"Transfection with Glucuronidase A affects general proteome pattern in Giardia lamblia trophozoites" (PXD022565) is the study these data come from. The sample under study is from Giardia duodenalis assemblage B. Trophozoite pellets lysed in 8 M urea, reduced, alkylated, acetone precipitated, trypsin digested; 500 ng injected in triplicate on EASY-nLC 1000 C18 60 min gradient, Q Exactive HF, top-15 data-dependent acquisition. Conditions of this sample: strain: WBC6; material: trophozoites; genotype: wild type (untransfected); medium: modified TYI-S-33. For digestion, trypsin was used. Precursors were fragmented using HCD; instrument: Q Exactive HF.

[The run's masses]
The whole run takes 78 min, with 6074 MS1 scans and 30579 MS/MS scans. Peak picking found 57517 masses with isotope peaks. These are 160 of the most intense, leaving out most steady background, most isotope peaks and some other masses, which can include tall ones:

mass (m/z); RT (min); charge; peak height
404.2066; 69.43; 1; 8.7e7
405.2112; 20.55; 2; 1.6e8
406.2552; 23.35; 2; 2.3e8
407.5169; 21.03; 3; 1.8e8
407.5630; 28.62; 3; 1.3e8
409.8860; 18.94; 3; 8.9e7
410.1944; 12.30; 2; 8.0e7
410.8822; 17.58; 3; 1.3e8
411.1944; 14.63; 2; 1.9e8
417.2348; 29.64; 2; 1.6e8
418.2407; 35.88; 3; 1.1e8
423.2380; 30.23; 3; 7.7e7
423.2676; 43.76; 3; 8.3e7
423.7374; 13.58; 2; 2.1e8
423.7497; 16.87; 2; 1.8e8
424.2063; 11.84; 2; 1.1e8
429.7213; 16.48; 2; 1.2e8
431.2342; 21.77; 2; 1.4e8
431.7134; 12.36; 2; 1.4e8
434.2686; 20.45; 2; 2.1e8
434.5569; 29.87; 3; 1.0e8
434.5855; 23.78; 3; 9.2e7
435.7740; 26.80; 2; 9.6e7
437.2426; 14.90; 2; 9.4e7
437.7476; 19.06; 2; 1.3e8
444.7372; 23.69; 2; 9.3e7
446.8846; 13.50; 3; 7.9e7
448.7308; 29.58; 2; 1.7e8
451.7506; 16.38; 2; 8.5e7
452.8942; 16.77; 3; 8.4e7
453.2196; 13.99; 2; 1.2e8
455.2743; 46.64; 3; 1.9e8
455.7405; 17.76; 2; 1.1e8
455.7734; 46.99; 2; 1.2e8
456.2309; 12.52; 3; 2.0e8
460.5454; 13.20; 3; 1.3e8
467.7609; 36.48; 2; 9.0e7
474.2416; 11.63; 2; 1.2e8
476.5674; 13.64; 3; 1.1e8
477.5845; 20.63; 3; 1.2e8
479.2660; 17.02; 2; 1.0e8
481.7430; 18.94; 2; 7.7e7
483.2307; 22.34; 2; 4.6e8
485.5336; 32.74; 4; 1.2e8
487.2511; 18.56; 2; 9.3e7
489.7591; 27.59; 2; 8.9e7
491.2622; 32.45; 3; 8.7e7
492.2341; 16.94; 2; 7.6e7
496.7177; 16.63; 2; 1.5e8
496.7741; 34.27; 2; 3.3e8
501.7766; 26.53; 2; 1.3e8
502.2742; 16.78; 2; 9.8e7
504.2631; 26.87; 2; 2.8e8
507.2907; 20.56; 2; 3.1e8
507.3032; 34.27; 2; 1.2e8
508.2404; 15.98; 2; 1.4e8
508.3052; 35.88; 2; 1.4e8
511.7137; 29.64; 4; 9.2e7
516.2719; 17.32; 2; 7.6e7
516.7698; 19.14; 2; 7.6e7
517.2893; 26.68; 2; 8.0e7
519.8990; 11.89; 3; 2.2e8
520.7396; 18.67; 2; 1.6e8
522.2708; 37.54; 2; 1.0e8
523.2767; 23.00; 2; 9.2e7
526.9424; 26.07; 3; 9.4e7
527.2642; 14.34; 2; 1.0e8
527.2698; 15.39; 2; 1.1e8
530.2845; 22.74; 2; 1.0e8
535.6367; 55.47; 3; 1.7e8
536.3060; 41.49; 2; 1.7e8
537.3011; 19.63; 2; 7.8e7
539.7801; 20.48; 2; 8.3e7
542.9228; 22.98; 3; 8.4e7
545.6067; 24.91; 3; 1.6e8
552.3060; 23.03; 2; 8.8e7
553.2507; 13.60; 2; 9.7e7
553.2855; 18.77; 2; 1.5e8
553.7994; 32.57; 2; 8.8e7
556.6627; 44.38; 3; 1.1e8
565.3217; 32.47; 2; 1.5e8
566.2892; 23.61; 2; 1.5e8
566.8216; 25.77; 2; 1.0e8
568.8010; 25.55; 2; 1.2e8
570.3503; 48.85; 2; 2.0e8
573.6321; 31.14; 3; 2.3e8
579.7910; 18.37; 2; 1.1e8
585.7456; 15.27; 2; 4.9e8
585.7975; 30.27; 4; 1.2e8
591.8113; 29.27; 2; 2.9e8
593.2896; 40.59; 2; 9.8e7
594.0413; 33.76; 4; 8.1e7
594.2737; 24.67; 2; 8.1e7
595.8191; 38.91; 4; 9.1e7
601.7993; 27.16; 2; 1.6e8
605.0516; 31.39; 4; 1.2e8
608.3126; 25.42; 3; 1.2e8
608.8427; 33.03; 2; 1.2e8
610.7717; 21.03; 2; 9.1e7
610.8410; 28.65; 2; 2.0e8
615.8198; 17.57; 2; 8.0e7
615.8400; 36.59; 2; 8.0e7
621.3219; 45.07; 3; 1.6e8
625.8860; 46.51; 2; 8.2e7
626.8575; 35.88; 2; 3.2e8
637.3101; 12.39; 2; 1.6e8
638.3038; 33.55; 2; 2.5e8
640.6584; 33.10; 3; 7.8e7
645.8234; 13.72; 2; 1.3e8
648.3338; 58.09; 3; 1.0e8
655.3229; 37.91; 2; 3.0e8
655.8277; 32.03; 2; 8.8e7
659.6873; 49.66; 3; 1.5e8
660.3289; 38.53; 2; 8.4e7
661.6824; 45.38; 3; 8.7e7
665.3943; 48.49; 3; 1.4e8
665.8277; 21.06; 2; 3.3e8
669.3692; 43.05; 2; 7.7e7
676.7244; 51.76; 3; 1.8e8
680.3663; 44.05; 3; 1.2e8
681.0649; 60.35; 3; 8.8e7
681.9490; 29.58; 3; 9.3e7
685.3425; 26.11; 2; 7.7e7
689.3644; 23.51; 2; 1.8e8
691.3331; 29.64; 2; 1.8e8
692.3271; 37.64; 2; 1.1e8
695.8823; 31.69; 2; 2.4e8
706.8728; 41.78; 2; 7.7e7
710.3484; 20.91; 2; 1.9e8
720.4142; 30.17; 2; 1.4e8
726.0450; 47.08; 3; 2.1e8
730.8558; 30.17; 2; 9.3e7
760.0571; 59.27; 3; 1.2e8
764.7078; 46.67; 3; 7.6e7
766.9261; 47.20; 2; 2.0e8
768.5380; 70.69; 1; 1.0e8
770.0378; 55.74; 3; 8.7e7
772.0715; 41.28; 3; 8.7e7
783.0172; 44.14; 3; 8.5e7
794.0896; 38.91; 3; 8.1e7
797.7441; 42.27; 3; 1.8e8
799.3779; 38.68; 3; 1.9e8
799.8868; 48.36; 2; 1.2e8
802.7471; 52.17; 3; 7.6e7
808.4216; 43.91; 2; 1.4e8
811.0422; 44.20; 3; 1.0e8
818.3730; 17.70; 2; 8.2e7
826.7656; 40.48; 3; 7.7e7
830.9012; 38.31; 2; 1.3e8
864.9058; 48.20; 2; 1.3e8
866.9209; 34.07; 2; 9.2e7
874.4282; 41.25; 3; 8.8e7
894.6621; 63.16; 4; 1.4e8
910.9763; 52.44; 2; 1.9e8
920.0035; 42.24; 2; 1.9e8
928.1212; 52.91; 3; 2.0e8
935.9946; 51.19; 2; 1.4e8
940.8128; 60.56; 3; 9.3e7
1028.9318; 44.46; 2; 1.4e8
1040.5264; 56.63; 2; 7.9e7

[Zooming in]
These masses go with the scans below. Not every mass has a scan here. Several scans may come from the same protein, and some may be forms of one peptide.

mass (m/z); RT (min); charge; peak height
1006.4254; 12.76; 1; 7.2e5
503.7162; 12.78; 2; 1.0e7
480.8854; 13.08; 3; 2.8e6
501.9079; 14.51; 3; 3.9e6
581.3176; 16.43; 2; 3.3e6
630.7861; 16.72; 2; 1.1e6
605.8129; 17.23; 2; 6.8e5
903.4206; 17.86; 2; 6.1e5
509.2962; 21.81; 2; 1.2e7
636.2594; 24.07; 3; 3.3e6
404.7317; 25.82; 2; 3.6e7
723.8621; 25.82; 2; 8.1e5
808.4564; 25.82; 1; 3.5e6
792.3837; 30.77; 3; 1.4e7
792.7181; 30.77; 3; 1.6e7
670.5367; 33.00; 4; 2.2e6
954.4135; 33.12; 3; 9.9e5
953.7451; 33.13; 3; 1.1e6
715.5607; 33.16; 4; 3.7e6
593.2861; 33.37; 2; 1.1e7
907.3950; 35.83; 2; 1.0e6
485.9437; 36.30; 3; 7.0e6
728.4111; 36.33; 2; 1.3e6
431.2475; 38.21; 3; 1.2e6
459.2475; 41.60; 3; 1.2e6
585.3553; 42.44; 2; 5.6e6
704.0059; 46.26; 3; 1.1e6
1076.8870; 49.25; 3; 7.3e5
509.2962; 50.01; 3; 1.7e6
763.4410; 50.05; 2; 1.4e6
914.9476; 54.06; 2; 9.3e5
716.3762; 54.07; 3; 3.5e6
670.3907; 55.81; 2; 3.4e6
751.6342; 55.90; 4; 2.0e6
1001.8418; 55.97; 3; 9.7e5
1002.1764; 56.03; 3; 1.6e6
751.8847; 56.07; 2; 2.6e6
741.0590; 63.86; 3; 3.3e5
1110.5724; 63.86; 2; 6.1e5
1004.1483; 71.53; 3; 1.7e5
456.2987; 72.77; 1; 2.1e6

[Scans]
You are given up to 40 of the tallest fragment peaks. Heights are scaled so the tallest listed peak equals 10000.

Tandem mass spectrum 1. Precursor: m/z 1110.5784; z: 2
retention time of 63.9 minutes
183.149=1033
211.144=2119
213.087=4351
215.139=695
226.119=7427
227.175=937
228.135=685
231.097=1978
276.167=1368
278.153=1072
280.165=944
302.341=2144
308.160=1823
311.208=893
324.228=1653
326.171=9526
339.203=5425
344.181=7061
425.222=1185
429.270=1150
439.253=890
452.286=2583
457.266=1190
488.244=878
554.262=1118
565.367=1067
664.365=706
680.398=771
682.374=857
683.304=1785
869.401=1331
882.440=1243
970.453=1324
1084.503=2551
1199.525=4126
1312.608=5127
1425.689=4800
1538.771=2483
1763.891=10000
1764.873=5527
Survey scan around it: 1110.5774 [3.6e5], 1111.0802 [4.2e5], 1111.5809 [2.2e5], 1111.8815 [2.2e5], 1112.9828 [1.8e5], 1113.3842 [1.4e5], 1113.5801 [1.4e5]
Fragment matches: {"278.153": "y2 +MK", "425.222": "y3 +F", "554.262": "y4 +E", "683.304": "y5 +E", "869.401": "y7 +SV", "970.453": "y8 +T", "1084.503": "y9 +N", "1199.525": "y10 +D", "1312.608": "y11 +L", "1425.689": "y12 +L", "1538.771": "y13 +I", "1763.891": "y15 +PQ", "882.440": "y15++", "231.097": "b2 +ET", "344.181": "b3 +L", "457.266": "b4 +L", "682.374": "b6 +PQ", "213.087": "b2-H2O", "326.171": "b3-H2O", "439.253": "b4-H2O", "664.365": "b6-H2O", "429.270": "a4", "183.149": "int. LP-CO", "211.144": "int. LP", "215.139": "int. TL", "226.119": "int. PQ", "227.175": "int. LL", "324.228": "int. LLP", "339.203": "int. LPQ", "452.286": "int. LLPQ", "565.367": "int. PQILL", "680.398": "int. PQILLD"}
Call: ETLLPQILLDNTSVEEFMK
Confidence in the match: very strong, 99%

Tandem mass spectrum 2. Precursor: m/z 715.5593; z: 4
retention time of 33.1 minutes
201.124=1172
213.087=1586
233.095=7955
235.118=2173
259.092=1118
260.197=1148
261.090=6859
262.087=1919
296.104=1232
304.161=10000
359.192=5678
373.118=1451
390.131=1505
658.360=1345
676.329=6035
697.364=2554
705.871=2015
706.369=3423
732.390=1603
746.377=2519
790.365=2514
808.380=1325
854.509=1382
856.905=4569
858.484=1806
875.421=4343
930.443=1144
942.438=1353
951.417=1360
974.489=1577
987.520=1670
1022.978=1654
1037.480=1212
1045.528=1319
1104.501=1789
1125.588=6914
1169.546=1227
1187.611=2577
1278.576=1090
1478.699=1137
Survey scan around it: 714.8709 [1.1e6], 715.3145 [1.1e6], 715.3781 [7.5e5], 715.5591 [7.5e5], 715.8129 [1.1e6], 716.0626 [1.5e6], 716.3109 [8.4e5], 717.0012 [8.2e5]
Fragment matches: {"359.192": "y3 +PDK", "676.329": "y6 +PGY", "790.365": "y7 +N", "1278.576": "y11", "1478.699": "y13 +TV", "808.380": "y14++ +H", "856.905": "y15++ +P", "930.443": "y16++ +F", "1022.978": "y18++ +NA", "1104.501": "y19++ +Y", "261.090": "b2 +ME", "390.131": "b3 +E", "233.095": "a2", "201.124": "int. TV", "213.087": "int. PD", "235.118": "int. PH", "259.092": "int. EE", "262.087": "int. TC(cam)"}
Call: MEETC(cam)YNAFPHTVTSYHNPGYPDK via the M+1 peak
Confidence in the match: very strong, 98%

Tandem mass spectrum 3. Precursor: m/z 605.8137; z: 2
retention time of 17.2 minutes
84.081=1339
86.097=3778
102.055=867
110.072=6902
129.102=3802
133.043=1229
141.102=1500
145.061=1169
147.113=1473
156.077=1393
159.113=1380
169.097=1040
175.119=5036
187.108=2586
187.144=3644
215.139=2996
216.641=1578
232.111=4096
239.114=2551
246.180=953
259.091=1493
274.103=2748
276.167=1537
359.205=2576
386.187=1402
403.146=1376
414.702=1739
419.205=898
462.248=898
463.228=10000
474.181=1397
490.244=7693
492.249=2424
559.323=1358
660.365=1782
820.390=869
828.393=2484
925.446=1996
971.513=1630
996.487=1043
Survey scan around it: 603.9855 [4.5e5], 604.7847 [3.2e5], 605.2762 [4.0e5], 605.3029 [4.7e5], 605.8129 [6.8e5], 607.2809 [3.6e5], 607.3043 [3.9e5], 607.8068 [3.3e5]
Fragment matches: {"175.119": "y1 +R", "828.393": "y8", "414.702": "y8++", "925.446": "y9 +P", "463.228": "y9++", "996.487": "y10 +A", "215.139": "b2 +TI", "187.144": "a2", "86.097": "imm L/I", "102.055": "imm E"}
Call: TIAPPNGAQGER
Confidence in the match: strong, 90%

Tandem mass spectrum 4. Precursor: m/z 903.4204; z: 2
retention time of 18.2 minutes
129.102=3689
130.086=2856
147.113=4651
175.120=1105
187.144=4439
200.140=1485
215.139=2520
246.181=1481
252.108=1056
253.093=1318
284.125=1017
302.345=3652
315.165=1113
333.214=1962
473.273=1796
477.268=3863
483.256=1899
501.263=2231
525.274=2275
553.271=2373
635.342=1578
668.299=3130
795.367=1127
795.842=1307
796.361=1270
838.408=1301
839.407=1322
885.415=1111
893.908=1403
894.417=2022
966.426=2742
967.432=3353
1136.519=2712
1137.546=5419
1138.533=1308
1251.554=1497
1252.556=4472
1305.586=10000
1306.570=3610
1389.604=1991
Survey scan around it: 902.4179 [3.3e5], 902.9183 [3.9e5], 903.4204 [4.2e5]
Fragment matches: none made
Call: no peptide assigned

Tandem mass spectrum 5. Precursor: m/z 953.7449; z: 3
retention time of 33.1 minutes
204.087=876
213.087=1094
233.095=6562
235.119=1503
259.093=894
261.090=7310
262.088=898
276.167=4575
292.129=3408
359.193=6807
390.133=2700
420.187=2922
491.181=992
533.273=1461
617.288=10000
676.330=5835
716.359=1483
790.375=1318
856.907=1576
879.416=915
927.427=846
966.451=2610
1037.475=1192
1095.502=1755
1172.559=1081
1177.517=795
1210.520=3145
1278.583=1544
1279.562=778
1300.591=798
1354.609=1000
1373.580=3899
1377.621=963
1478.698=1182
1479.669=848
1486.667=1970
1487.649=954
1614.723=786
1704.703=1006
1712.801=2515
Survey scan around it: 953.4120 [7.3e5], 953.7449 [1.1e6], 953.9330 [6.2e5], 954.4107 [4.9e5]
Fragment matches: {"359.193": "y3 +PDK", "676.330": "y6 +PGY", "790.375": "y7 +N", "927.427": "y8 +H", "1177.517": "y10 +SY", "1278.583": "y11 +T", "1478.698": "y13 +TV", "1712.801": "y15 +PH", "856.907": "y15++", "261.090": "b2 +ME", "390.133": "b3 +E", "491.181": "b4 +T", "1095.502": "y19-H2O++", "233.095": "a2", "213.087": "int. PD", "235.119": "int. PH", "259.093": "int. EE", "262.088": "int. TC(cam)"}
Call: MEETC(cam)YNAFPHTVTSYHNPGYPDK via the M+1 peak
Confidence in the match: strong, 95%

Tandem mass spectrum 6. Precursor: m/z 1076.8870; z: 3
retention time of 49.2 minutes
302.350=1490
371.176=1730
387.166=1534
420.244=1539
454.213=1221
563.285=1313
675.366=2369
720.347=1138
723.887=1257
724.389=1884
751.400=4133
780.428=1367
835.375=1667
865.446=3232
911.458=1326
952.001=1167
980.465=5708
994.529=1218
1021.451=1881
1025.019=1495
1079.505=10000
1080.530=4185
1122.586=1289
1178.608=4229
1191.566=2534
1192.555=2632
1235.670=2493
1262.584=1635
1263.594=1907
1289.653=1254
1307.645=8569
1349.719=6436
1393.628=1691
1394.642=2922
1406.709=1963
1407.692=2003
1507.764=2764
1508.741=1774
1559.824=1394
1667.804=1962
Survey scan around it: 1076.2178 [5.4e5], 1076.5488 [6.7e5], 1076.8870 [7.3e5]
Fragment matches: none made
Call: unassigned

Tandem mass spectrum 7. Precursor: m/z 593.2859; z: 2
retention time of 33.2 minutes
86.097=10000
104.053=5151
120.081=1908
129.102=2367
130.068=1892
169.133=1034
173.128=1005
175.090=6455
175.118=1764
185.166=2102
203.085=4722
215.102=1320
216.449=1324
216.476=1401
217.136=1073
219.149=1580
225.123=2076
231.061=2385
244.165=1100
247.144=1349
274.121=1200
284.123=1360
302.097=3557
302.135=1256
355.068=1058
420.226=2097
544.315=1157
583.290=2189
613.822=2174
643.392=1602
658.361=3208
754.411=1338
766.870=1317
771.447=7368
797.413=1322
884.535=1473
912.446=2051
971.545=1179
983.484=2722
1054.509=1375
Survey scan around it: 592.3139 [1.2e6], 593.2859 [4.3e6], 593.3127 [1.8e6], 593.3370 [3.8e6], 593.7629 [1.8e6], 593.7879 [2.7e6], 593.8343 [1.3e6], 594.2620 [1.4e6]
Fragment matches: {"420.226": "y3 +C(cam)LK", "583.290": "y4 +Y", "797.413": "y6 +TL", "912.446": "y7 +D", "983.484": "y8 +A", "203.085": "b2 +MA", "274.121": "b3 +A", "129.102": "y1-H2O", "175.090": "a2", "86.097": "imm L/I", "104.053": "imm M"}
Call: MAADTLYC(cam)LK
Confidence in the match: very strong, 99%
Likely co-fragmented peptide: VDSILNLQQR [z=2] - y1 175.118, b2 215.102, b3 302.135, y4 544.315, y5 658.361, y6 771.447

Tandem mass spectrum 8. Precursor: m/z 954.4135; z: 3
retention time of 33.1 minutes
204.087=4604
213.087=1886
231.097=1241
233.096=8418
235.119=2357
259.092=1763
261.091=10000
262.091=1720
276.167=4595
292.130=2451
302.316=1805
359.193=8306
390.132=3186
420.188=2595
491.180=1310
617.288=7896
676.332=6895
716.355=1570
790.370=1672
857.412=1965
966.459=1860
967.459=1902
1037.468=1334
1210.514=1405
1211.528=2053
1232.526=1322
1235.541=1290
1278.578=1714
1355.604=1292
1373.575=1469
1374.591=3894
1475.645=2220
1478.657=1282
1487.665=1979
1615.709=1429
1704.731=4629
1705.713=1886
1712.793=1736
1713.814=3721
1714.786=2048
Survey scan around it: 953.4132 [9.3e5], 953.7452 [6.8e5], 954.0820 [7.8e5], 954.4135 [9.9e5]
Fragment matches: {"359.193": "y3 +PDK", "676.332": "y6 +PGY", "790.370": "y7 +N", "1278.578": "y11", "1712.793": "y15", "261.091": "b2 +ME", "390.132": "b3 +E", "491.180": "b4 +T", "233.096": "a2"}
Call: MEETC(cam)YNAFPHTVTSYHNPGYPDK via the M+3 peak
Confidence in the match: moderate, 65%
Alternative assignments: MEETC(cam)YN(deam)AFPHTVTSYHNPGYPDK via the M+2 peak - very weak, 25%
The 1 Da shift has two readings: isotope or deamidation.

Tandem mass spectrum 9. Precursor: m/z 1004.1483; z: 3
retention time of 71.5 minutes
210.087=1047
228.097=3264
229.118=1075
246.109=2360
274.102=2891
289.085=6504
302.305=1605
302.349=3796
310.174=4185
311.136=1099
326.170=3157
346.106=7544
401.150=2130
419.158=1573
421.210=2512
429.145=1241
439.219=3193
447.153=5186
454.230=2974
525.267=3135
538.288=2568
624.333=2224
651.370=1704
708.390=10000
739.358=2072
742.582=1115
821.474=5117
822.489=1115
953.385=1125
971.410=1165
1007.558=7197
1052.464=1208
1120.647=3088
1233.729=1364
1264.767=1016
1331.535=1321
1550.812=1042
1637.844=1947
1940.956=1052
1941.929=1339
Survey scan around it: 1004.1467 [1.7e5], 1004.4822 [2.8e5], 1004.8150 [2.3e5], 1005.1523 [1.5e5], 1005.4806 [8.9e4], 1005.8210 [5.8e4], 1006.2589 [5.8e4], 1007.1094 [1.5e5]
Fragment matches: {"310.174": "y2 +YK", "439.219": "y3 +E", "538.288": "y4 +V", "651.370": "y5 +L", "708.390": "y6 +G", "821.474": "y7 +L", "1007.558": "y8 +W", "1120.647": "y9 +L", "1233.729": "y10 +L", "1550.812": "y13 +GME", "1637.844": "y14 +S", "1940.956": "y17 +DGM", "289.085": "b2 +(ac)-MD", "346.106": "b3 +G", "447.153": "b4 +T", "971.410": "b9", "421.210": "y3-H2O", "429.145": "b4-H2O", "953.385": "b9-H2O", "1052.464": "b10-H2O", "419.158": "a4", "229.118": "int. VE", "274.102": "int. DGT", "326.170": "int. PVE", "454.230": "int. PVEQ", "525.267": "int. PVEQA", "624.333": "int. PVEQAV"}
Call: (ac)-MDGTPVEQAVDGMSGMELLWLGLVEYK
Confidence in the match: very strong, 99%

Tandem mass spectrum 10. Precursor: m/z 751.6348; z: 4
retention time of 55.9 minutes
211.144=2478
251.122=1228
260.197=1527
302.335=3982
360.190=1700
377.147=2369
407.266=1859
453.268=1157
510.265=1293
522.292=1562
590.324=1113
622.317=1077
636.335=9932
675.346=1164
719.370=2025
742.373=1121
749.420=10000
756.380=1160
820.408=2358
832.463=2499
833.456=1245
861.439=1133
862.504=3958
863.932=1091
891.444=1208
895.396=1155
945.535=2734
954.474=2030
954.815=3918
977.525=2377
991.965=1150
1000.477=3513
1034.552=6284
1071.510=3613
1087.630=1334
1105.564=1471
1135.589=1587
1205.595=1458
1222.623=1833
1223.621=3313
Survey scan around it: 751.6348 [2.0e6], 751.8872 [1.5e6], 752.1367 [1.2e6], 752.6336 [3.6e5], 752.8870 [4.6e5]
Fragment matches: {"260.197": "y2 +LK", "407.266": "y3 +F", "522.292": "y4 +D", "636.335": "y5 +N", "749.420": "y6 +I", "862.504": "y7 +L", "977.525": "y8 +D", "1034.552": "y9 +G", "1135.589": "y10 +T", "1222.623": "y11 +S", "954.474": "y24+++", "861.439": "b8", "891.444": "b15++", "1071.510": "b19++", "1205.595": "y11-NH3", "833.456": "a8", "211.144": "int. PL", "377.147": "int. NDF", "453.268": "int. PLLE", "719.370": "int. PLLEHE", "954.815": "y24+++ isotope"}
Call: AAPLLEHELLC(cam)KDYQSTGDLINDFLK
Confidence in the match: very strong, 99%

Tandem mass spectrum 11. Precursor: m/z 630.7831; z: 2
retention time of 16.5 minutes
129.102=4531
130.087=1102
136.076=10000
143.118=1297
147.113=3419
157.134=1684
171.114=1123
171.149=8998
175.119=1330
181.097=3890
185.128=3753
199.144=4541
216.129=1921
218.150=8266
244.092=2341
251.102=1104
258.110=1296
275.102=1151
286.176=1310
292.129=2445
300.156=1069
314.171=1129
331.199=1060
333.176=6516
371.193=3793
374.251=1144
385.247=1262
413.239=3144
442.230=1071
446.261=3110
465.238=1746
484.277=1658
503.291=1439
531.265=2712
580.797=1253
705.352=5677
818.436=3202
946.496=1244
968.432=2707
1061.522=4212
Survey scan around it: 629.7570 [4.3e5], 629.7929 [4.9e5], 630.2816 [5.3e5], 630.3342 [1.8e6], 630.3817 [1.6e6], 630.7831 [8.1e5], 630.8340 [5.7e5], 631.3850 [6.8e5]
Fragment matches: {"147.113": "y1 +K", "968.432": "y9", "292.129": "b2 +YQ", "129.102": "y1-H2O", "130.087": "y1-NH3", "275.102": "b2-NH3", "136.076": "imm Y"}
Call: YQEDSGSFAQK via the M+1 peak
Confidence in the match: weak, 45%

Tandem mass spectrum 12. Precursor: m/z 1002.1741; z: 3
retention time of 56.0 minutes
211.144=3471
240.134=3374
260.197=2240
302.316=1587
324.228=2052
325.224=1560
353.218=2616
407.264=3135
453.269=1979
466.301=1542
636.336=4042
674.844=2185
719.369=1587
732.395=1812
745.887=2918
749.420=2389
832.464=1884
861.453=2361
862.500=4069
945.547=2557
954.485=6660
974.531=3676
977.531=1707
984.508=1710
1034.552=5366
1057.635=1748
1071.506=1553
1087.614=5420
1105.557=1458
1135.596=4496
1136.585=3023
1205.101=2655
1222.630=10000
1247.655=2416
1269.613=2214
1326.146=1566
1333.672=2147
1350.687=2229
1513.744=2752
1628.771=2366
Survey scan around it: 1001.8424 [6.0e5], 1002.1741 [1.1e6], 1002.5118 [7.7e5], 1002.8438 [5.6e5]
Fragment matches: {"260.197": "y2 +LK", "407.264": "y3 +F", "636.336": "y5 +ND", "749.420": "y6 +I", "862.500": "y7 +L", "977.531": "y8 +D", "1034.552": "y9 +G", "1135.596": "y10 +T", "1222.630": "y11 +S", "1350.687": "y12 +Q", "1513.744": "y13 +Y", "1628.771": "y14 +D", "1205.101": "y20++", "1269.613": "y21++ +E", "1326.146": "y22++ +L", "954.485": "y24+++ +PL", "240.134": "b3 +AAP", "353.218": "b4 +L", "466.301": "b5 +L", "732.395": "b7 +EH", "861.453": "b8 +E", "974.531": "b9 +L", "1087.614": "b10 +L", "1247.655": "b11 +C(cam)", "745.887": "b13++ +KD", "1071.506": "b19++", "1333.672": "y12-NH3", "325.224": "a4", "211.144": "int. PL", "324.228": "int. PLL", "453.269": "int. PLLE", "719.369": "int. PLLEHE"}
Call: AAPLLEHELLC(cam)KDYQSTGDLINDFLK via the M+1 peak
Confidence in the match: very strong, 99%

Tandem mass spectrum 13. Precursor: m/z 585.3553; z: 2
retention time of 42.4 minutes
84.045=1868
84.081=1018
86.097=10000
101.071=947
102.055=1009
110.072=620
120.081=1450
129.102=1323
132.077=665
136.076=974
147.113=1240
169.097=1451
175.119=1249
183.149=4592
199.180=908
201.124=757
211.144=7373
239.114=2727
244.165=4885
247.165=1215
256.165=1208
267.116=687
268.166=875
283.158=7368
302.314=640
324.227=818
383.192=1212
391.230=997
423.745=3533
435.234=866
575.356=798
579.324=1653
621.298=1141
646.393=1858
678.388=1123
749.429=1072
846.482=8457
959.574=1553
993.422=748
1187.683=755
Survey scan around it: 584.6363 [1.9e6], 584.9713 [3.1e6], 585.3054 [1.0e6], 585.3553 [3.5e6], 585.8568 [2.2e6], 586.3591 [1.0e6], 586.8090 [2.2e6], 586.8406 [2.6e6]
Fragment matches: {"175.119": "y1 +R", "579.324": "y5", "678.388": "y6 +V", "749.429": "y7 +A", "846.482": "y8 +P", "423.745": "y8++", "959.574": "y9 +L", "211.144": "b2 +LP", "324.227": "b3 +L", "183.149": "a2", "169.097": "int. PA", "268.166": "int. PAV", "86.097": "imm L/I", "136.076": "imm Y"}
Call: LPLPAVAAVYR
Confidence in the match: very strong, 99%
Likely co-fragmented peptide: THPVADEQDIAALFPK [z=3] - y1 147.113, b2 239.114, y2 244.165, y3 391.230, b4 435.234, y5 575.356, b6 621.298, y6 646.393, b9 993.422

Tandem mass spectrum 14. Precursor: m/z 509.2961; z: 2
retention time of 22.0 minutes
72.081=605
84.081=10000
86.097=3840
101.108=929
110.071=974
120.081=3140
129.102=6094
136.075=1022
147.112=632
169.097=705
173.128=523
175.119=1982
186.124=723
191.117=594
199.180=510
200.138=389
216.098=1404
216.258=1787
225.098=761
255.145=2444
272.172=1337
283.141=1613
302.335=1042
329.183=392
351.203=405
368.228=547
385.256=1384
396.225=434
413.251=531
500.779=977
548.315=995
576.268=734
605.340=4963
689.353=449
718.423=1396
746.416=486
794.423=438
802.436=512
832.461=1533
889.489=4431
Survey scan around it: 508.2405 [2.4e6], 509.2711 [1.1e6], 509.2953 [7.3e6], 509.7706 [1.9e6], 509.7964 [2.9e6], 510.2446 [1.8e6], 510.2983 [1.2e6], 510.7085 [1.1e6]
Fragment matches: {"175.119": "y1 +R", "272.172": "y2 +P", "385.256": "y3 +L", "548.315": "y4 +Y", "605.340": "y5 +G", "718.423": "y6 +L", "832.461": "y7 +N", "889.489": "y8 +G", "186.124": "b2 +KG", "413.251": "b4 +NL", "746.416": "b7 +GYL", "255.145": "y2-NH3", "368.228": "y3-NH3", "351.203": "y6-NH3++", "169.097": "b2-NH3", "283.141": "b3-NH3", "396.225": "b4-NH3", "101.108": "a1", "500.779": "p-NH3++", "84.081": "imm K-NH3", "86.097": "imm L/I", "136.075": "imm Y"}
Call: KGNLGYLPR
Confidence in the match: very strong, 99%

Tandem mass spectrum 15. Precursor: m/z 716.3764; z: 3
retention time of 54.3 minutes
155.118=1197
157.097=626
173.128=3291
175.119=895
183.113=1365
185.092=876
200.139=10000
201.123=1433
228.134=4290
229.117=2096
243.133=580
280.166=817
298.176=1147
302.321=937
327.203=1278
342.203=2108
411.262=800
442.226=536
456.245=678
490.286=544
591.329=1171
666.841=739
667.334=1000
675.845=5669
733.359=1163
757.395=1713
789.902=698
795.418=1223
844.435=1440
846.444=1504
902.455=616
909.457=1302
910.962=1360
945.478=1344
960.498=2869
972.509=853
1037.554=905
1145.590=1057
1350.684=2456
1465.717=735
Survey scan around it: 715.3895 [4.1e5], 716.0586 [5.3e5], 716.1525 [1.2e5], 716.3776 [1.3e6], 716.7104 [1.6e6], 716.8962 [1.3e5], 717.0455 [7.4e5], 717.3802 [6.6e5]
Fragment matches: {"175.119": "y1 +R", "490.286": "y4 +ALM", "591.329": "y5 +T", "795.418": "y7 +GF", "909.457": "y8 +N", "1037.554": "y9 +K", "1350.684": "y12 +PTD", "675.845": "y12++", "1465.717": "y13 +D", "733.359": "y13++", "789.902": "y14++ +L", "846.444": "y15++ +L", "910.962": "y16++ +E", "960.498": "y17++ +V", "228.134": "b2 +NI", "327.203": "b3 +V", "456.245": "b4 +E", "666.841": "y12-H2O++", "667.334": "y12-NH3++", "902.455": "y16-NH3++", "200.139": "a2", "201.123": "int. VE-CO", "229.117": "int. VE", "243.133": "int. EL", "342.203": "int. IVE"}
Call: NIVELLDPTDKNGFTALMR
Confidence in the match: very strong, 99%

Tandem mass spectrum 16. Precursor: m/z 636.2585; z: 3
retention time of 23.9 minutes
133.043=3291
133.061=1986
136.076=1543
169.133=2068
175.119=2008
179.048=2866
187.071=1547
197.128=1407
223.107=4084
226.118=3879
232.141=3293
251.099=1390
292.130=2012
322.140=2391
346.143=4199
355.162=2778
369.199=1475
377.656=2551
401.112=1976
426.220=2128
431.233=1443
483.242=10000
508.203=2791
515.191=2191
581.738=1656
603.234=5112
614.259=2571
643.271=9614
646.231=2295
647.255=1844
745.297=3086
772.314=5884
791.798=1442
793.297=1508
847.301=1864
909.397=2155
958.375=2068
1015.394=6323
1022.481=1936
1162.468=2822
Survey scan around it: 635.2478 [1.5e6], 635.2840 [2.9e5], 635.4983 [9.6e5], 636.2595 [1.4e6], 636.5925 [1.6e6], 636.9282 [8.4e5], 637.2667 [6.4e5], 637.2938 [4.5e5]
Fragment matches: {"175.119": "y1 +R", "232.141": "y2 +G", "369.199": "y3 +H", "426.220": "y4 +G", "483.242": "y5 +G", "643.271": "y6 +C(cam)", "322.140": "y6++", "772.314": "y7 +E", "958.375": "y9 +GE", "1015.394": "y10 +G", "508.203": "y10++", "1162.468": "y11 +F", "581.738": "y11++", "647.255": "y12++ +M", "791.798": "y14++ +EC(cam)", "603.234": "y16+++ +PQ", "197.128": "b2 +VP", "614.259": "b5 +QEC(cam)", "745.297": "b6 +M", "377.656": "y7-H2O++", "169.133": "a2", "187.071": "int. GE", "226.118": "int. PQ", "355.162": "int. PQE", "515.191": "int. PQEC(cam)", "646.231": "int. PQEC(cam)M", "793.297": "int. PQEC(cam)MF", "133.043": "imm C(cam)"}
Call: VPQEC(cam)MFGGEEC(cam)GGHGR
Confidence in the match: very strong, 99%

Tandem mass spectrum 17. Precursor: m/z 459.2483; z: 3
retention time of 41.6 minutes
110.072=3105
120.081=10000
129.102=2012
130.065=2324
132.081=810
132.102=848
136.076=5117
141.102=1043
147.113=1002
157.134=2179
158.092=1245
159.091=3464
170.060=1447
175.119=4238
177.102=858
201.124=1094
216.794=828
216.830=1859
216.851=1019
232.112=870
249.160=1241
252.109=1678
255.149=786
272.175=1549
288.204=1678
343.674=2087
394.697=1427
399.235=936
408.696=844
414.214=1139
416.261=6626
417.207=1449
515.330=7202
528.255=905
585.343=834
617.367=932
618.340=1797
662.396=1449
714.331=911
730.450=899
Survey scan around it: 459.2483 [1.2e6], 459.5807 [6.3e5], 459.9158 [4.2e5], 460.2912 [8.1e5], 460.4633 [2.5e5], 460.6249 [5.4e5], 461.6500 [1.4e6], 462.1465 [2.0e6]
Fragment matches: {"175.119": "y1 +R", "288.204": "y2 +L", "416.261": "y3 +Q", "515.330": "y4 +V", "662.396": "y5 +F", "414.214": "b3 +YIH", "528.255": "b4 +N", "714.331": "b5 +W", "158.092": "y1-NH3", "399.235": "y3-NH3", "249.160": "a2", "252.109": "int. HN", "110.072": "imm H", "120.081": "imm F", "136.076": "imm Y", "159.091": "imm W"}
Call: YIHNWFVQLR
Confidence in the match: strong, 85%
Alternative assignments: YLHNWFVQLR - very weak, 10%
Mass alone cannot separate the I and L versions.
Protein: Putative peptidase domain protein (QR46_3378, A0A132NRC1)

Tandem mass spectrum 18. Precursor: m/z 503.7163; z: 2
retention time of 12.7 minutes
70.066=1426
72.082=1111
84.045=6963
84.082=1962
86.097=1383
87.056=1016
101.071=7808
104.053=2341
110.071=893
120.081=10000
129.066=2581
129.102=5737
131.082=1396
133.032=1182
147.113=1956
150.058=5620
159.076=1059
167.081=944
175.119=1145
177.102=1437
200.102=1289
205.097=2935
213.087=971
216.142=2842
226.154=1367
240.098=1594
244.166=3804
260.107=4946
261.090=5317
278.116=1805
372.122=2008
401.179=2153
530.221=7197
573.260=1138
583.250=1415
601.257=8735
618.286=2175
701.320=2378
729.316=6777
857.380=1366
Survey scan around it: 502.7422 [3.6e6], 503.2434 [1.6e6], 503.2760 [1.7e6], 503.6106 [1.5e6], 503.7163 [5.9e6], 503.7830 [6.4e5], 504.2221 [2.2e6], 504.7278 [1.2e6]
Fragment matches: {"150.058": "y1 +M", "278.116": "y2 +Q", "401.179": "b3 +RED", "530.221": "b4 +E", "601.257": "b5 +A", "729.316": "b6 +Q", "857.380": "b7 +Q", "260.107": "y2-H2O", "261.090": "y2-NH3", "583.250": "b5-H2O", "573.260": "a5", "701.320": "a6", "84.045": "imm E-H2O", "101.071": "imm Q", "104.053": "imm M"}
Call: REDEAQQM
Confidence in the match: very strong, 99%

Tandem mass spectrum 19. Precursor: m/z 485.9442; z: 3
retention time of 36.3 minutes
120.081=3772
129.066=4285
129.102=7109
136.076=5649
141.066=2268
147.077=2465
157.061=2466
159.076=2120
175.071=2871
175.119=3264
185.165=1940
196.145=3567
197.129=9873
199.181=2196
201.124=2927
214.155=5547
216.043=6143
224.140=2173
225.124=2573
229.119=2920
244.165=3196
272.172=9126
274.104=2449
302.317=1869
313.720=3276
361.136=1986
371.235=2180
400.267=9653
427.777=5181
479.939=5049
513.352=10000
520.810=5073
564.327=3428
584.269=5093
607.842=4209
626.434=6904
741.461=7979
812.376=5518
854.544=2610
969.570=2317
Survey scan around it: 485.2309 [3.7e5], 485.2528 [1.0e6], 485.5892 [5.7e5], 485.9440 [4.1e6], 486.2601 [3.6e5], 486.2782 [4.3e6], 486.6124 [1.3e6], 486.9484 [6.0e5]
Fragment matches: {"175.119": "y1 +R", "272.172": "y2 +P", "400.267": "y3 +K", "513.352": "y4 +I", "626.434": "y5 +L", "313.720": "y5++", "741.461": "y6 +D", "371.235": "y6++", "854.544": "y7 +L", "427.777": "y7++", "969.570": "y8 +D", "520.810": "y9++ +A", "564.327": "y10++ +S", "607.842": "y11++ +S", "224.140": "b2-H2O", "225.124": "b2-NH3", "584.269": "b6-H2O", "812.376": "b8-H2O", "214.155": "a2", "479.939": "p-H2O+++", "141.066": "int. SA-H2O", "147.077": "int. SS-CO", "157.061": "int. SS-H2O", "159.076": "int. SA", "175.071": "int. SS", "201.124": "int. LS", "229.119": "int. DL", "274.104": "int. SAD", "361.136": "int. SSAD"}
Call: QLSSADLDLIKPR
Confidence in the match: very strong, 99%

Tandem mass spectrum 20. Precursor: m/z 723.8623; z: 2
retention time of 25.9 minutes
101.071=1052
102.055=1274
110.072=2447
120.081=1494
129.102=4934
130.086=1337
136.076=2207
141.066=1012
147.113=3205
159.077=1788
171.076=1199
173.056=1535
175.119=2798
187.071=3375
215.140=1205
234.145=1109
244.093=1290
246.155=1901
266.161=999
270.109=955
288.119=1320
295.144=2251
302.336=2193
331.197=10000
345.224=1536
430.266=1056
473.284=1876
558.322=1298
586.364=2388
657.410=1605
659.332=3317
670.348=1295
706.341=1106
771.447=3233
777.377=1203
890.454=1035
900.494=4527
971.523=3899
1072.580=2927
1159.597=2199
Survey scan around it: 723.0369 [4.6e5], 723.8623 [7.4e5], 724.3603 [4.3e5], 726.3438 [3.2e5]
Fragment matches: {"175.119": "y1 +R", "246.155": "y2 +A", "345.224": "y3 +V", "473.284": "y4 +Q", "586.364": "y5 +L", "657.410": "y6 +A", "771.447": "y7 +N", "900.494": "y8 +E", "971.523": "y9 +A", "1072.580": "y10 +T", "1159.597": "y11 +S", "187.071": "b2 +GE", "288.119": "b3 +T", "270.109": "b3-H2O", "159.077": "a2", "244.093": "int. EN", "101.071": "imm Q", "102.055": "imm E"}
Call: GETSTAENALQVAR
Confidence in the match: very strong, 99%

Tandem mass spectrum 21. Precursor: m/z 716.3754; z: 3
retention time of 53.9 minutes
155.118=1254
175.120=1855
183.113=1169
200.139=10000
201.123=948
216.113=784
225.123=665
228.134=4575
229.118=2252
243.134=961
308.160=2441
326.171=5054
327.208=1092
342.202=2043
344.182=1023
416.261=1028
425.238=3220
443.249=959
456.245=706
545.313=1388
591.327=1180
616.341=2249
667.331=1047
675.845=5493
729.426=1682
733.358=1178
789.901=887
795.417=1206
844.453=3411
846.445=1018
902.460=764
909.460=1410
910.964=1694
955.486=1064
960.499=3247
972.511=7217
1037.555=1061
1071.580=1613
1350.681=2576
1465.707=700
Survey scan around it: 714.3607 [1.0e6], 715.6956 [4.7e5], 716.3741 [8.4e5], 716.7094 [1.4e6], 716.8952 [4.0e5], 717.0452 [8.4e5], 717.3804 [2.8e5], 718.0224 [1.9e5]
The same precursor as scan 15 and at about the same time. Recurring here: that scan's y12, y12++, y13, y13++, y14++, y15++, y16++ and y17++.
Fragment matches: {"175.120": "y1 +R", "591.327": "y5", "795.417": "y7 +GF", "909.460": "y8 +N", "1037.555": "y9 +K", "1350.681": "y12 +PTD", "675.845": "y12++", "1465.707": "y13 +D", "733.358": "y13++", "789.901": "y14++ +L", "846.445": "y15++ +L", "910.964": "y16++ +E", "960.499": "y17++ +V", "228.134": "b2 +NI", "456.245": "b4 +VE", "667.331": "y12-NH3++", "200.139": "a2", "201.123": "int. VE-CO", "225.123": "int. EL-H2O", "229.118": "int. VE", "243.134": "int. EL", "326.171": "int. LDP", "342.202": "int. IVE"}
Call: NIVELLDPTDKNGFTALMR
Confidence in the match: very strong, 99%

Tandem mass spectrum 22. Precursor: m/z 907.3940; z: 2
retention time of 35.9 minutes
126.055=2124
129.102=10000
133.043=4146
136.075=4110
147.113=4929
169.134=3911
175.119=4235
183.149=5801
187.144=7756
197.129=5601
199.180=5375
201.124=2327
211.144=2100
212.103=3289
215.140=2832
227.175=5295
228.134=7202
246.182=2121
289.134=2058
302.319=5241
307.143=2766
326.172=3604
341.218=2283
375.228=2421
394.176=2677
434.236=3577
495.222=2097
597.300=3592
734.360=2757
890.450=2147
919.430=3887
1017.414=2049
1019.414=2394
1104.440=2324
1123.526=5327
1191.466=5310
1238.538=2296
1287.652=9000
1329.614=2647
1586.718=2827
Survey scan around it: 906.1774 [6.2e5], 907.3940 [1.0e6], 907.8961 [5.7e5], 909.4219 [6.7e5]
Fragment matches: {"147.113": "y1 +K", "246.182": "y2 +V", "375.228": "y3 +E", "215.140": "b2 +TI", "129.102": "y1-H2O", "197.129": "b2-H2O", "187.144": "a2", "133.043": "imm C(cam)"}
Call: TIDC(cam)DSC(cam)NC(cam)LSIEVK
Confidence in the match: strong, 90%
Likely co-fragmented peptide: ILFSNDGFGQHYATSR [z=2] - y1 175.119, b2 227.175, y4 434.236, y5 597.300, y6 734.360, y10 1123.526

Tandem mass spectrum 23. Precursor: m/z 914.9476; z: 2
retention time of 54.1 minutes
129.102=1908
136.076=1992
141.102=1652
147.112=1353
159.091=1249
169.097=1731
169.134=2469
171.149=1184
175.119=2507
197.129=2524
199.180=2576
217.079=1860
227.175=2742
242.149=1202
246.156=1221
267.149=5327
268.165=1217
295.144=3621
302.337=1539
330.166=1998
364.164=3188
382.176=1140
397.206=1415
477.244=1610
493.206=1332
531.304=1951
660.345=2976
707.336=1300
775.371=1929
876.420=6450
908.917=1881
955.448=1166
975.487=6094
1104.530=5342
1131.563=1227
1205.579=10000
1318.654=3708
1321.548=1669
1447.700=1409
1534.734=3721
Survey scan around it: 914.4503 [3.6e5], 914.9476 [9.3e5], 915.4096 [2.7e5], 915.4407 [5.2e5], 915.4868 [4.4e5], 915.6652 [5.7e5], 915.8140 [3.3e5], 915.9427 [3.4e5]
Fragment matches: {"175.119": "y1 +R", "246.156": "y2 +A", "531.304": "y4 +WV", "660.345": "y5 +E", "775.371": "y6 +D", "876.420": "y7 +T", "975.487": "y8 +V", "1104.530": "y9 +E", "1205.579": "y10 +T", "1318.654": "y11 +L", "1447.700": "y12 +E", "1534.734": "y13 +S", "295.144": "b2 +FF", "382.176": "b3 +S", "364.164": "b3-H2O", "493.206": "b4-H2O", "707.336": "b6-H2O", "267.149": "a2", "217.079": "int. SE", "330.166": "int. SEL", "159.091": "imm W"}
Call: FFSELTEVTDEWVAR
Confidence in the match: strong, 90%

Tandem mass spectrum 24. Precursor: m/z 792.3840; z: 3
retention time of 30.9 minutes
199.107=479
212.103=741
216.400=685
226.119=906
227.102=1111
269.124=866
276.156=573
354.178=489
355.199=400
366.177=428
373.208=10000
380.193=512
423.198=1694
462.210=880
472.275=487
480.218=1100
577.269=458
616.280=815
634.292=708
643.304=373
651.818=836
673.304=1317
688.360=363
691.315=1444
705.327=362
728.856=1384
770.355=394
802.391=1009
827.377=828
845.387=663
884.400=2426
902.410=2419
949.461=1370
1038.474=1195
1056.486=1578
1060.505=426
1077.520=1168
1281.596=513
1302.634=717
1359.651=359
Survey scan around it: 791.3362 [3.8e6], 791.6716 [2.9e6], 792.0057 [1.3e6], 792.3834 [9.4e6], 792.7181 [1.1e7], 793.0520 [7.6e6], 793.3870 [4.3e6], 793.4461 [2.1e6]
Fragment matches: {"845.387": "y9", "423.198": "y9++", "902.410": "y10 +G", "827.377": "y9-H2O", "884.400": "y10-H2O", "770.355": "b7-NH3", "1359.651": "b13-NH3"}
Call: MVAPM(ox)LQSNAFGIPGGSPSDSAPK
Confidence in the match: weak, 40%
Alternative assignments: M(ox)VAPMLQSNAFGIPGGSPSDSAPK - very weak, 15%
These differ only in where the modification sits.
Protein: Putative peptidase domain protein (QR46_3378, A0A132NRC1), if the peptide is right

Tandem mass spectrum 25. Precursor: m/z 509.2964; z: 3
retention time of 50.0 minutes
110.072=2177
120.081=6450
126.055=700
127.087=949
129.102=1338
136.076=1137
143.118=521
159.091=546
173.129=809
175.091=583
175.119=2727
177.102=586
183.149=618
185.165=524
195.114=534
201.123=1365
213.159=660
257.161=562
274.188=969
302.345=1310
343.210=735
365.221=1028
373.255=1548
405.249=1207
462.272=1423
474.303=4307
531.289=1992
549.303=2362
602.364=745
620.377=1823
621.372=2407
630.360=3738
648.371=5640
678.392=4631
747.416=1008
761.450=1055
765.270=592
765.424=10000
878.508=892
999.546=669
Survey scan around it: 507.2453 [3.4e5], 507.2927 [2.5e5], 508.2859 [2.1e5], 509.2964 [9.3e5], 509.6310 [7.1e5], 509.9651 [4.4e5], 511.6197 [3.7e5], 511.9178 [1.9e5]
Fragment matches: {"175.119": "y1 +R", "274.188": "y2 +V", "373.255": "y3 +V", "474.303": "y4 +T", "621.372": "y5 +F", "678.392": "y6 +G", "765.424": "y7 +S", "878.508": "y8 +I", "195.114": "b2 +PP", "405.249": "b4 +PI", "462.272": "b5 +G", "549.303": "b6 +S", "648.371": "b7 +V", "761.450": "b8 +I", "257.161": "y2-NH3", "747.416": "y7-H2O", "177.102": "b2-H2O", "531.289": "b6-H2O", "630.360": "b7-H2O", "620.377": "a7", "173.129": "int. IS-CO", "185.165": "int. VI-CO", "201.123": "int. IS", "213.159": "int. VI", "365.221": "int. PPIG", "120.081": "imm F"}
Call: PPPIGSVISGFTVVR
Confidence in the match: very strong, 99%

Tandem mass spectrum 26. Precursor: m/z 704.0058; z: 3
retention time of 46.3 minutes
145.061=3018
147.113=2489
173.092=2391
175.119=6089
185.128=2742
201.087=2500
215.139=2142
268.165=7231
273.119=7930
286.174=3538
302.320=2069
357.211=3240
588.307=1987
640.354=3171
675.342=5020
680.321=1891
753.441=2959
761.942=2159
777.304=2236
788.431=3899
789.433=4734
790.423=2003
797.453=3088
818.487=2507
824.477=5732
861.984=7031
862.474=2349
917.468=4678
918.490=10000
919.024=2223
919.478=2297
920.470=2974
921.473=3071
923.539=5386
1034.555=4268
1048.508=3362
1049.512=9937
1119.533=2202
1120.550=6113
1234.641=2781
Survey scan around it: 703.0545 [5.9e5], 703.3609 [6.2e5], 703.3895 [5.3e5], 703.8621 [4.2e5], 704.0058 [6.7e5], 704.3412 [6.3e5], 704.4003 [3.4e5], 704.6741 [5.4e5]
Fragment matches: {"147.113": "y1 +K", "818.487": "y7", "1034.555": "y9 +SE", "1234.641": "y11 +AE", "777.304": "b8"}
Call: APSDDAYGVAESEMLDALKK
Confidence in the match: strong, 90%
Likely co-fragmented peptide: SGQIEALEDKIVALNTHIR [z=3] - b2 145.061, y1 175.119, b3 273.119, y5 640.354, y6 753.441, y7 824.477, y8 923.539

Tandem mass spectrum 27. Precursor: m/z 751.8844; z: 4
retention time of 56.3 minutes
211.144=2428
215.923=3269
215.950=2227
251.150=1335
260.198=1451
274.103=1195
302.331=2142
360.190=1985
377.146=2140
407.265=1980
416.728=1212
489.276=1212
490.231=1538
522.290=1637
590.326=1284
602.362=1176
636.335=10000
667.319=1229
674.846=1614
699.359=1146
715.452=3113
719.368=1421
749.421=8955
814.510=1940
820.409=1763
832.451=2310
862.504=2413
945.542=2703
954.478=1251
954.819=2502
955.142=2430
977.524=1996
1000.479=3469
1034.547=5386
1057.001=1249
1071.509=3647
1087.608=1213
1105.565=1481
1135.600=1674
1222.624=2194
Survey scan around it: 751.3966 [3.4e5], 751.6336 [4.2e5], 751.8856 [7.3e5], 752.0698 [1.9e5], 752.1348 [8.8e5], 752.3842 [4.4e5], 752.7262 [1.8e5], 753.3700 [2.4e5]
Fragment matches: {"260.198": "y2 +LK", "407.265": "y3 +F", "522.290": "y4 +D", "636.335": "y5 +N", "749.421": "y6 +I", "862.504": "y7 +L", "977.524": "y8 +D", "489.276": "y8++", "1034.547": "y9 +G", "1135.600": "y10 +T", "1222.624": "y11 +S", "954.478": "y24+++", "1087.608": "b10", "1071.509": "b19++", "211.144": "int. PL", "274.103": "int. TGD", "377.146": "int. NDF", "490.231": "int. INDF", "590.326": "int. PLLEH", "719.368": "int. PLLEHE", "954.819": "y24+++ isotope"}
Call: AAPLLEHELLC(cam)KDYQSTGDLINDFLK via the M+1 peak
Confidence in the match: strong, 90%

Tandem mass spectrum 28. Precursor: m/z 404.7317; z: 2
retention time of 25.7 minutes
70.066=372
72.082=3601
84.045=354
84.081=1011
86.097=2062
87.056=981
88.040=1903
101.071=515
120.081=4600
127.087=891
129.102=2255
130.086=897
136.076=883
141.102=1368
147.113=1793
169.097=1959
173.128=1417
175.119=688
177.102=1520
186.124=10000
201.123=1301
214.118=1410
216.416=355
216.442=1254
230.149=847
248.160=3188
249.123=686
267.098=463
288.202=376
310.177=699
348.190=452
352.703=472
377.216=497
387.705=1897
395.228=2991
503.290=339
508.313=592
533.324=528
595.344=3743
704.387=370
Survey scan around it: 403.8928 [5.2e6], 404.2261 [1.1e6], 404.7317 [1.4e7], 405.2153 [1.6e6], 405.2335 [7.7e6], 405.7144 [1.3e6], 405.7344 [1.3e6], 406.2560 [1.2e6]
Fragment matches: {"147.113": "y1 +K", "248.160": "y2 +T", "395.228": "y3 +F", "508.313": "y4 +I", "595.344": "y5 +S", "214.118": "b2 +NV", "129.102": "y1-H2O", "130.086": "y1-NH3", "230.149": "y2-H2O", "377.216": "y3-H2O", "87.056": "a1", "186.124": "a2", "173.128": "int. SI-CO", "201.123": "int. SI", "249.123": "int. FT", "348.190": "int. SIF", "72.082": "imm V", "84.081": "imm K-NH3", "86.097": "imm L/I", "120.081": "imm F"}
Call: NVSIFTK
Confidence in the match: very strong, 99%

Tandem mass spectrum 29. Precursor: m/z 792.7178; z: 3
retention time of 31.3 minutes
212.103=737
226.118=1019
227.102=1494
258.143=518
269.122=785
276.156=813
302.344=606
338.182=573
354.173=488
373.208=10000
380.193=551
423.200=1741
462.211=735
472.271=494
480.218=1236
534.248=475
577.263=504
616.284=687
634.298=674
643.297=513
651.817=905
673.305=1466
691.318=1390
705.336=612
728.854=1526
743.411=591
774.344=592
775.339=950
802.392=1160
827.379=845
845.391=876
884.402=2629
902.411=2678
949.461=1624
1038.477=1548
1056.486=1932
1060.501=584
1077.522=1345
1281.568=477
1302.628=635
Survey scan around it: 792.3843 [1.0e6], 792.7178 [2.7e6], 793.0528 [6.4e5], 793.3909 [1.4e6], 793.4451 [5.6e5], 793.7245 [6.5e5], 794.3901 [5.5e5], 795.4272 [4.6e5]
Fragment matches: {"276.156": "y2 +EK", "634.298": "y6", "705.336": "y7 +A", "258.143": "b3 +SAV", "949.461": "b8", "616.284": "y6-H2O", "774.344": "y8-H2O", "775.339": "y8-NH3"}
Call: SAVRLFDC(cam)TLYSGISAAEASEK via the M+1 peak
Confidence in the match: very weak, 25%
Alternative assignments: MVAPM(ox)LQSNAFGIPGGSPSDSAPK via the M+1 peak - very weak, 10%
The fragments do not clearly separate these candidates.

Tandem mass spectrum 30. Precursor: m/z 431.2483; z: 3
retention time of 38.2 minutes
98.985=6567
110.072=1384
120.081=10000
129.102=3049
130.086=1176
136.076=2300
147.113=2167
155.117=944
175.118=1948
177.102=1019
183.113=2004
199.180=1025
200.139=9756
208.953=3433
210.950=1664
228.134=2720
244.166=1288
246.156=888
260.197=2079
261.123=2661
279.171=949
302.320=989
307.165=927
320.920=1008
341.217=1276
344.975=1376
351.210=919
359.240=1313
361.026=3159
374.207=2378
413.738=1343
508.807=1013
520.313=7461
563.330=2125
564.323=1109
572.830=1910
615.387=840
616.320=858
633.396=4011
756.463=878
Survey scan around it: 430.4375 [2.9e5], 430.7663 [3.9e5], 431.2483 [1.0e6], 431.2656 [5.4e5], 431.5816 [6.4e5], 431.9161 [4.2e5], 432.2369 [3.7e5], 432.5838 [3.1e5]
Fragment matches: {"175.118": "y1 +R", "246.156": "y2 +A", "359.240": "y3 +L", "563.330": "y5 +GF", "508.807": "y9++", "572.830": "y10++ +Q", "616.320": "b5", "564.323": "y10-NH3++", "120.081": "imm F"}
Call: FQRPSLGFLAR
Confidence in the match: very strong, 99%
Protein: Uncharacterized protein (QR46_0750, A0A132NYQ7)

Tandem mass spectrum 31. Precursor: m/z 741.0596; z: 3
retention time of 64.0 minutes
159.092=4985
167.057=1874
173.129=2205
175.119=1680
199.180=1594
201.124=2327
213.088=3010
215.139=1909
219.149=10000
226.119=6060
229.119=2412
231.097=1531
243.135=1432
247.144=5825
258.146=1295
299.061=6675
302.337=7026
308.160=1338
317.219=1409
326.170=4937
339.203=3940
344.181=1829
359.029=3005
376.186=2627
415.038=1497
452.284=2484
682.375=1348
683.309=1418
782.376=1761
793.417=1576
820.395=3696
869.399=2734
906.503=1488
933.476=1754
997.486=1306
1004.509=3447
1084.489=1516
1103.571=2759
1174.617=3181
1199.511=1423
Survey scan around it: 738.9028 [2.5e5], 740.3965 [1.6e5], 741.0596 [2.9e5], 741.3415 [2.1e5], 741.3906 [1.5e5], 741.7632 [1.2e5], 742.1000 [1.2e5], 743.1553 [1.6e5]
Fragment matches: {"683.309": "y5", "782.376": "y6 +V", "869.399": "y7 +S", "1084.489": "y9 +NT", "1199.511": "y10 +D", "231.097": "b2 +ET", "344.181": "b3 +L", "682.375": "b6 +LPQ", "213.088": "b2-H2O", "326.170": "b3-H2O"}
Call: ETLLPQILLDNTSVEEFMK via the M+1 peak
Confidence in the match: strong, 90%

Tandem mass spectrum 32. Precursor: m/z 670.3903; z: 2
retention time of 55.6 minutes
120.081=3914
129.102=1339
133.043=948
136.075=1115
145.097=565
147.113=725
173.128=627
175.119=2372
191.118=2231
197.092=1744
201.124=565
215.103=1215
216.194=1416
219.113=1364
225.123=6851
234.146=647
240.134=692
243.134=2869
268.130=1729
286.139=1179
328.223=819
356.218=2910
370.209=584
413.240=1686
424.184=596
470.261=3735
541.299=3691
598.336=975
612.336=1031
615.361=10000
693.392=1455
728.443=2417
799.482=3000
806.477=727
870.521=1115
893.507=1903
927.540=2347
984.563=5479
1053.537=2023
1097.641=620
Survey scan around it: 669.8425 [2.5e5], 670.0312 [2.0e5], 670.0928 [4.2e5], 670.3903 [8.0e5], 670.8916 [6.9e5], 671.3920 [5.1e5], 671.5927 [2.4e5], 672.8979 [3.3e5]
Fragment matches: {"175.119": "y1 +R", "615.361": "y5", "728.443": "y6 +L", "799.482": "y7 +A", "870.521": "y8 +A", "927.540": "y9 +G", "984.563": "y10 +G", "1097.641": "y11 +L", "243.134": "b2 +(ac)-TV", "356.218": "b3 +L", "413.240": "b4 +G", "470.261": "b5 +G", "541.299": "b6 +A", "612.336": "b7 +A", "598.336": "y5-NH3", "225.123": "b2-H2O", "328.223": "a3", "120.081": "imm F"}
Call: (ac)-TVLGGAALPPFVR
Confidence in the match: very strong, 99%

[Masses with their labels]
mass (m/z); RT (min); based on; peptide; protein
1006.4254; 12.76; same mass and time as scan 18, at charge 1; REDEAQQM; -
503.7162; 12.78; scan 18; REDEAQQM; -
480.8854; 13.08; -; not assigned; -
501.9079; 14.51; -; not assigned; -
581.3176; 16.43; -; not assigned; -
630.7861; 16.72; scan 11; YQEDSGSFAQK via the M+1 peak (only a guess); -
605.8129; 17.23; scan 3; TIAPPNGAQGER; -
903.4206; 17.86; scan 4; not assigned; -
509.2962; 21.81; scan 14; KGNLGYLPR; -
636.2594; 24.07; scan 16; VPQEC(cam)MFGGEEC(cam)GGHGR; -
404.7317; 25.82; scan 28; NVSIFTK; -
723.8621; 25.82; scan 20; GETSTAENALQVAR; -
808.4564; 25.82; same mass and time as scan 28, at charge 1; NVSIFTK; -
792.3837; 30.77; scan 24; MVAPM(ox)LQSNAFGIPGGSPSDSAPK (only a guess); Putative peptidase domain protein (A0A132NRC1), if the peptide is right
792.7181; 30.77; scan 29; SAVRLFDC(cam)TLYSGISAAEASEK via the M+1 peak (only a guess); -
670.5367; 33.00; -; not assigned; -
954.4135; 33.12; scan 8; MEETC(cam)YNAFPHTVTSYHNPGYPDK via the M+3 peak (uncertain); -
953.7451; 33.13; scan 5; MEETC(cam)YNAFPHTVTSYHNPGYPDK via the M+1 peak; -
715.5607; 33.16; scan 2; MEETC(cam)YNAFPHTVTSYHNPGYPDK via the M+1 peak; -
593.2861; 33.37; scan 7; MAADTLYC(cam)LK; -
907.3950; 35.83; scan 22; TIDC(cam)DSC(cam)NC(cam)LSIEVK; -
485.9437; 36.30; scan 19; QLSSADLDLIKPR; -
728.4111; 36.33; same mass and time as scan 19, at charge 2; QLSSADLDLIKPR; -
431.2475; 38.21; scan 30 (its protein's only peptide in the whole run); FQRPSLGFLAR; Uncharacterized protein (A0A132NYQ7) (rests on one peptide)
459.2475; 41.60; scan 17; YIHNWFVQLR; Putative peptidase domain protein (A0A132NRC1)
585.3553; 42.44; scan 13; LPLPAVAAVYR; -
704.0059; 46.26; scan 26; APSDDAYGVAESEMLDALKK; -
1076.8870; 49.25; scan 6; not assigned; -
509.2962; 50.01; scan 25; PPPIGSVISGFTVVR; -
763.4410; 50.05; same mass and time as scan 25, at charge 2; PPPIGSVISGFTVVR; -
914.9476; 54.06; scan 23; FFSELTEVTDEWVAR; -
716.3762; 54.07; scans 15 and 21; NIVELLDPTDKNGFTALMR; -
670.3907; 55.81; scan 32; (ac)-TVLGGAALPPFVR; -
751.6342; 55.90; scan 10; AAPLLEHELLC(cam)KDYQSTGDLINDFLK; -
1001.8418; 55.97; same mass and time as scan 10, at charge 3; AAPLLEHELLC(cam)KDYQSTGDLINDFLK; -
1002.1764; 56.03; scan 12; AAPLLEHELLC(cam)KDYQSTGDLINDFLK via the M+1 peak; -
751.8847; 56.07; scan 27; AAPLLEHELLC(cam)KDYQSTGDLINDFLK via the M+1 peak; -
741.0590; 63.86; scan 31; ETLLPQILLDNTSVEEFMK via the M+1 peak; -
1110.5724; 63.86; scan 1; ETLLPQILLDNTSVEEFMK; -
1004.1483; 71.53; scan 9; (ac)-MDGTPVEQAVDGMSGMELLWLGLVEYK; -
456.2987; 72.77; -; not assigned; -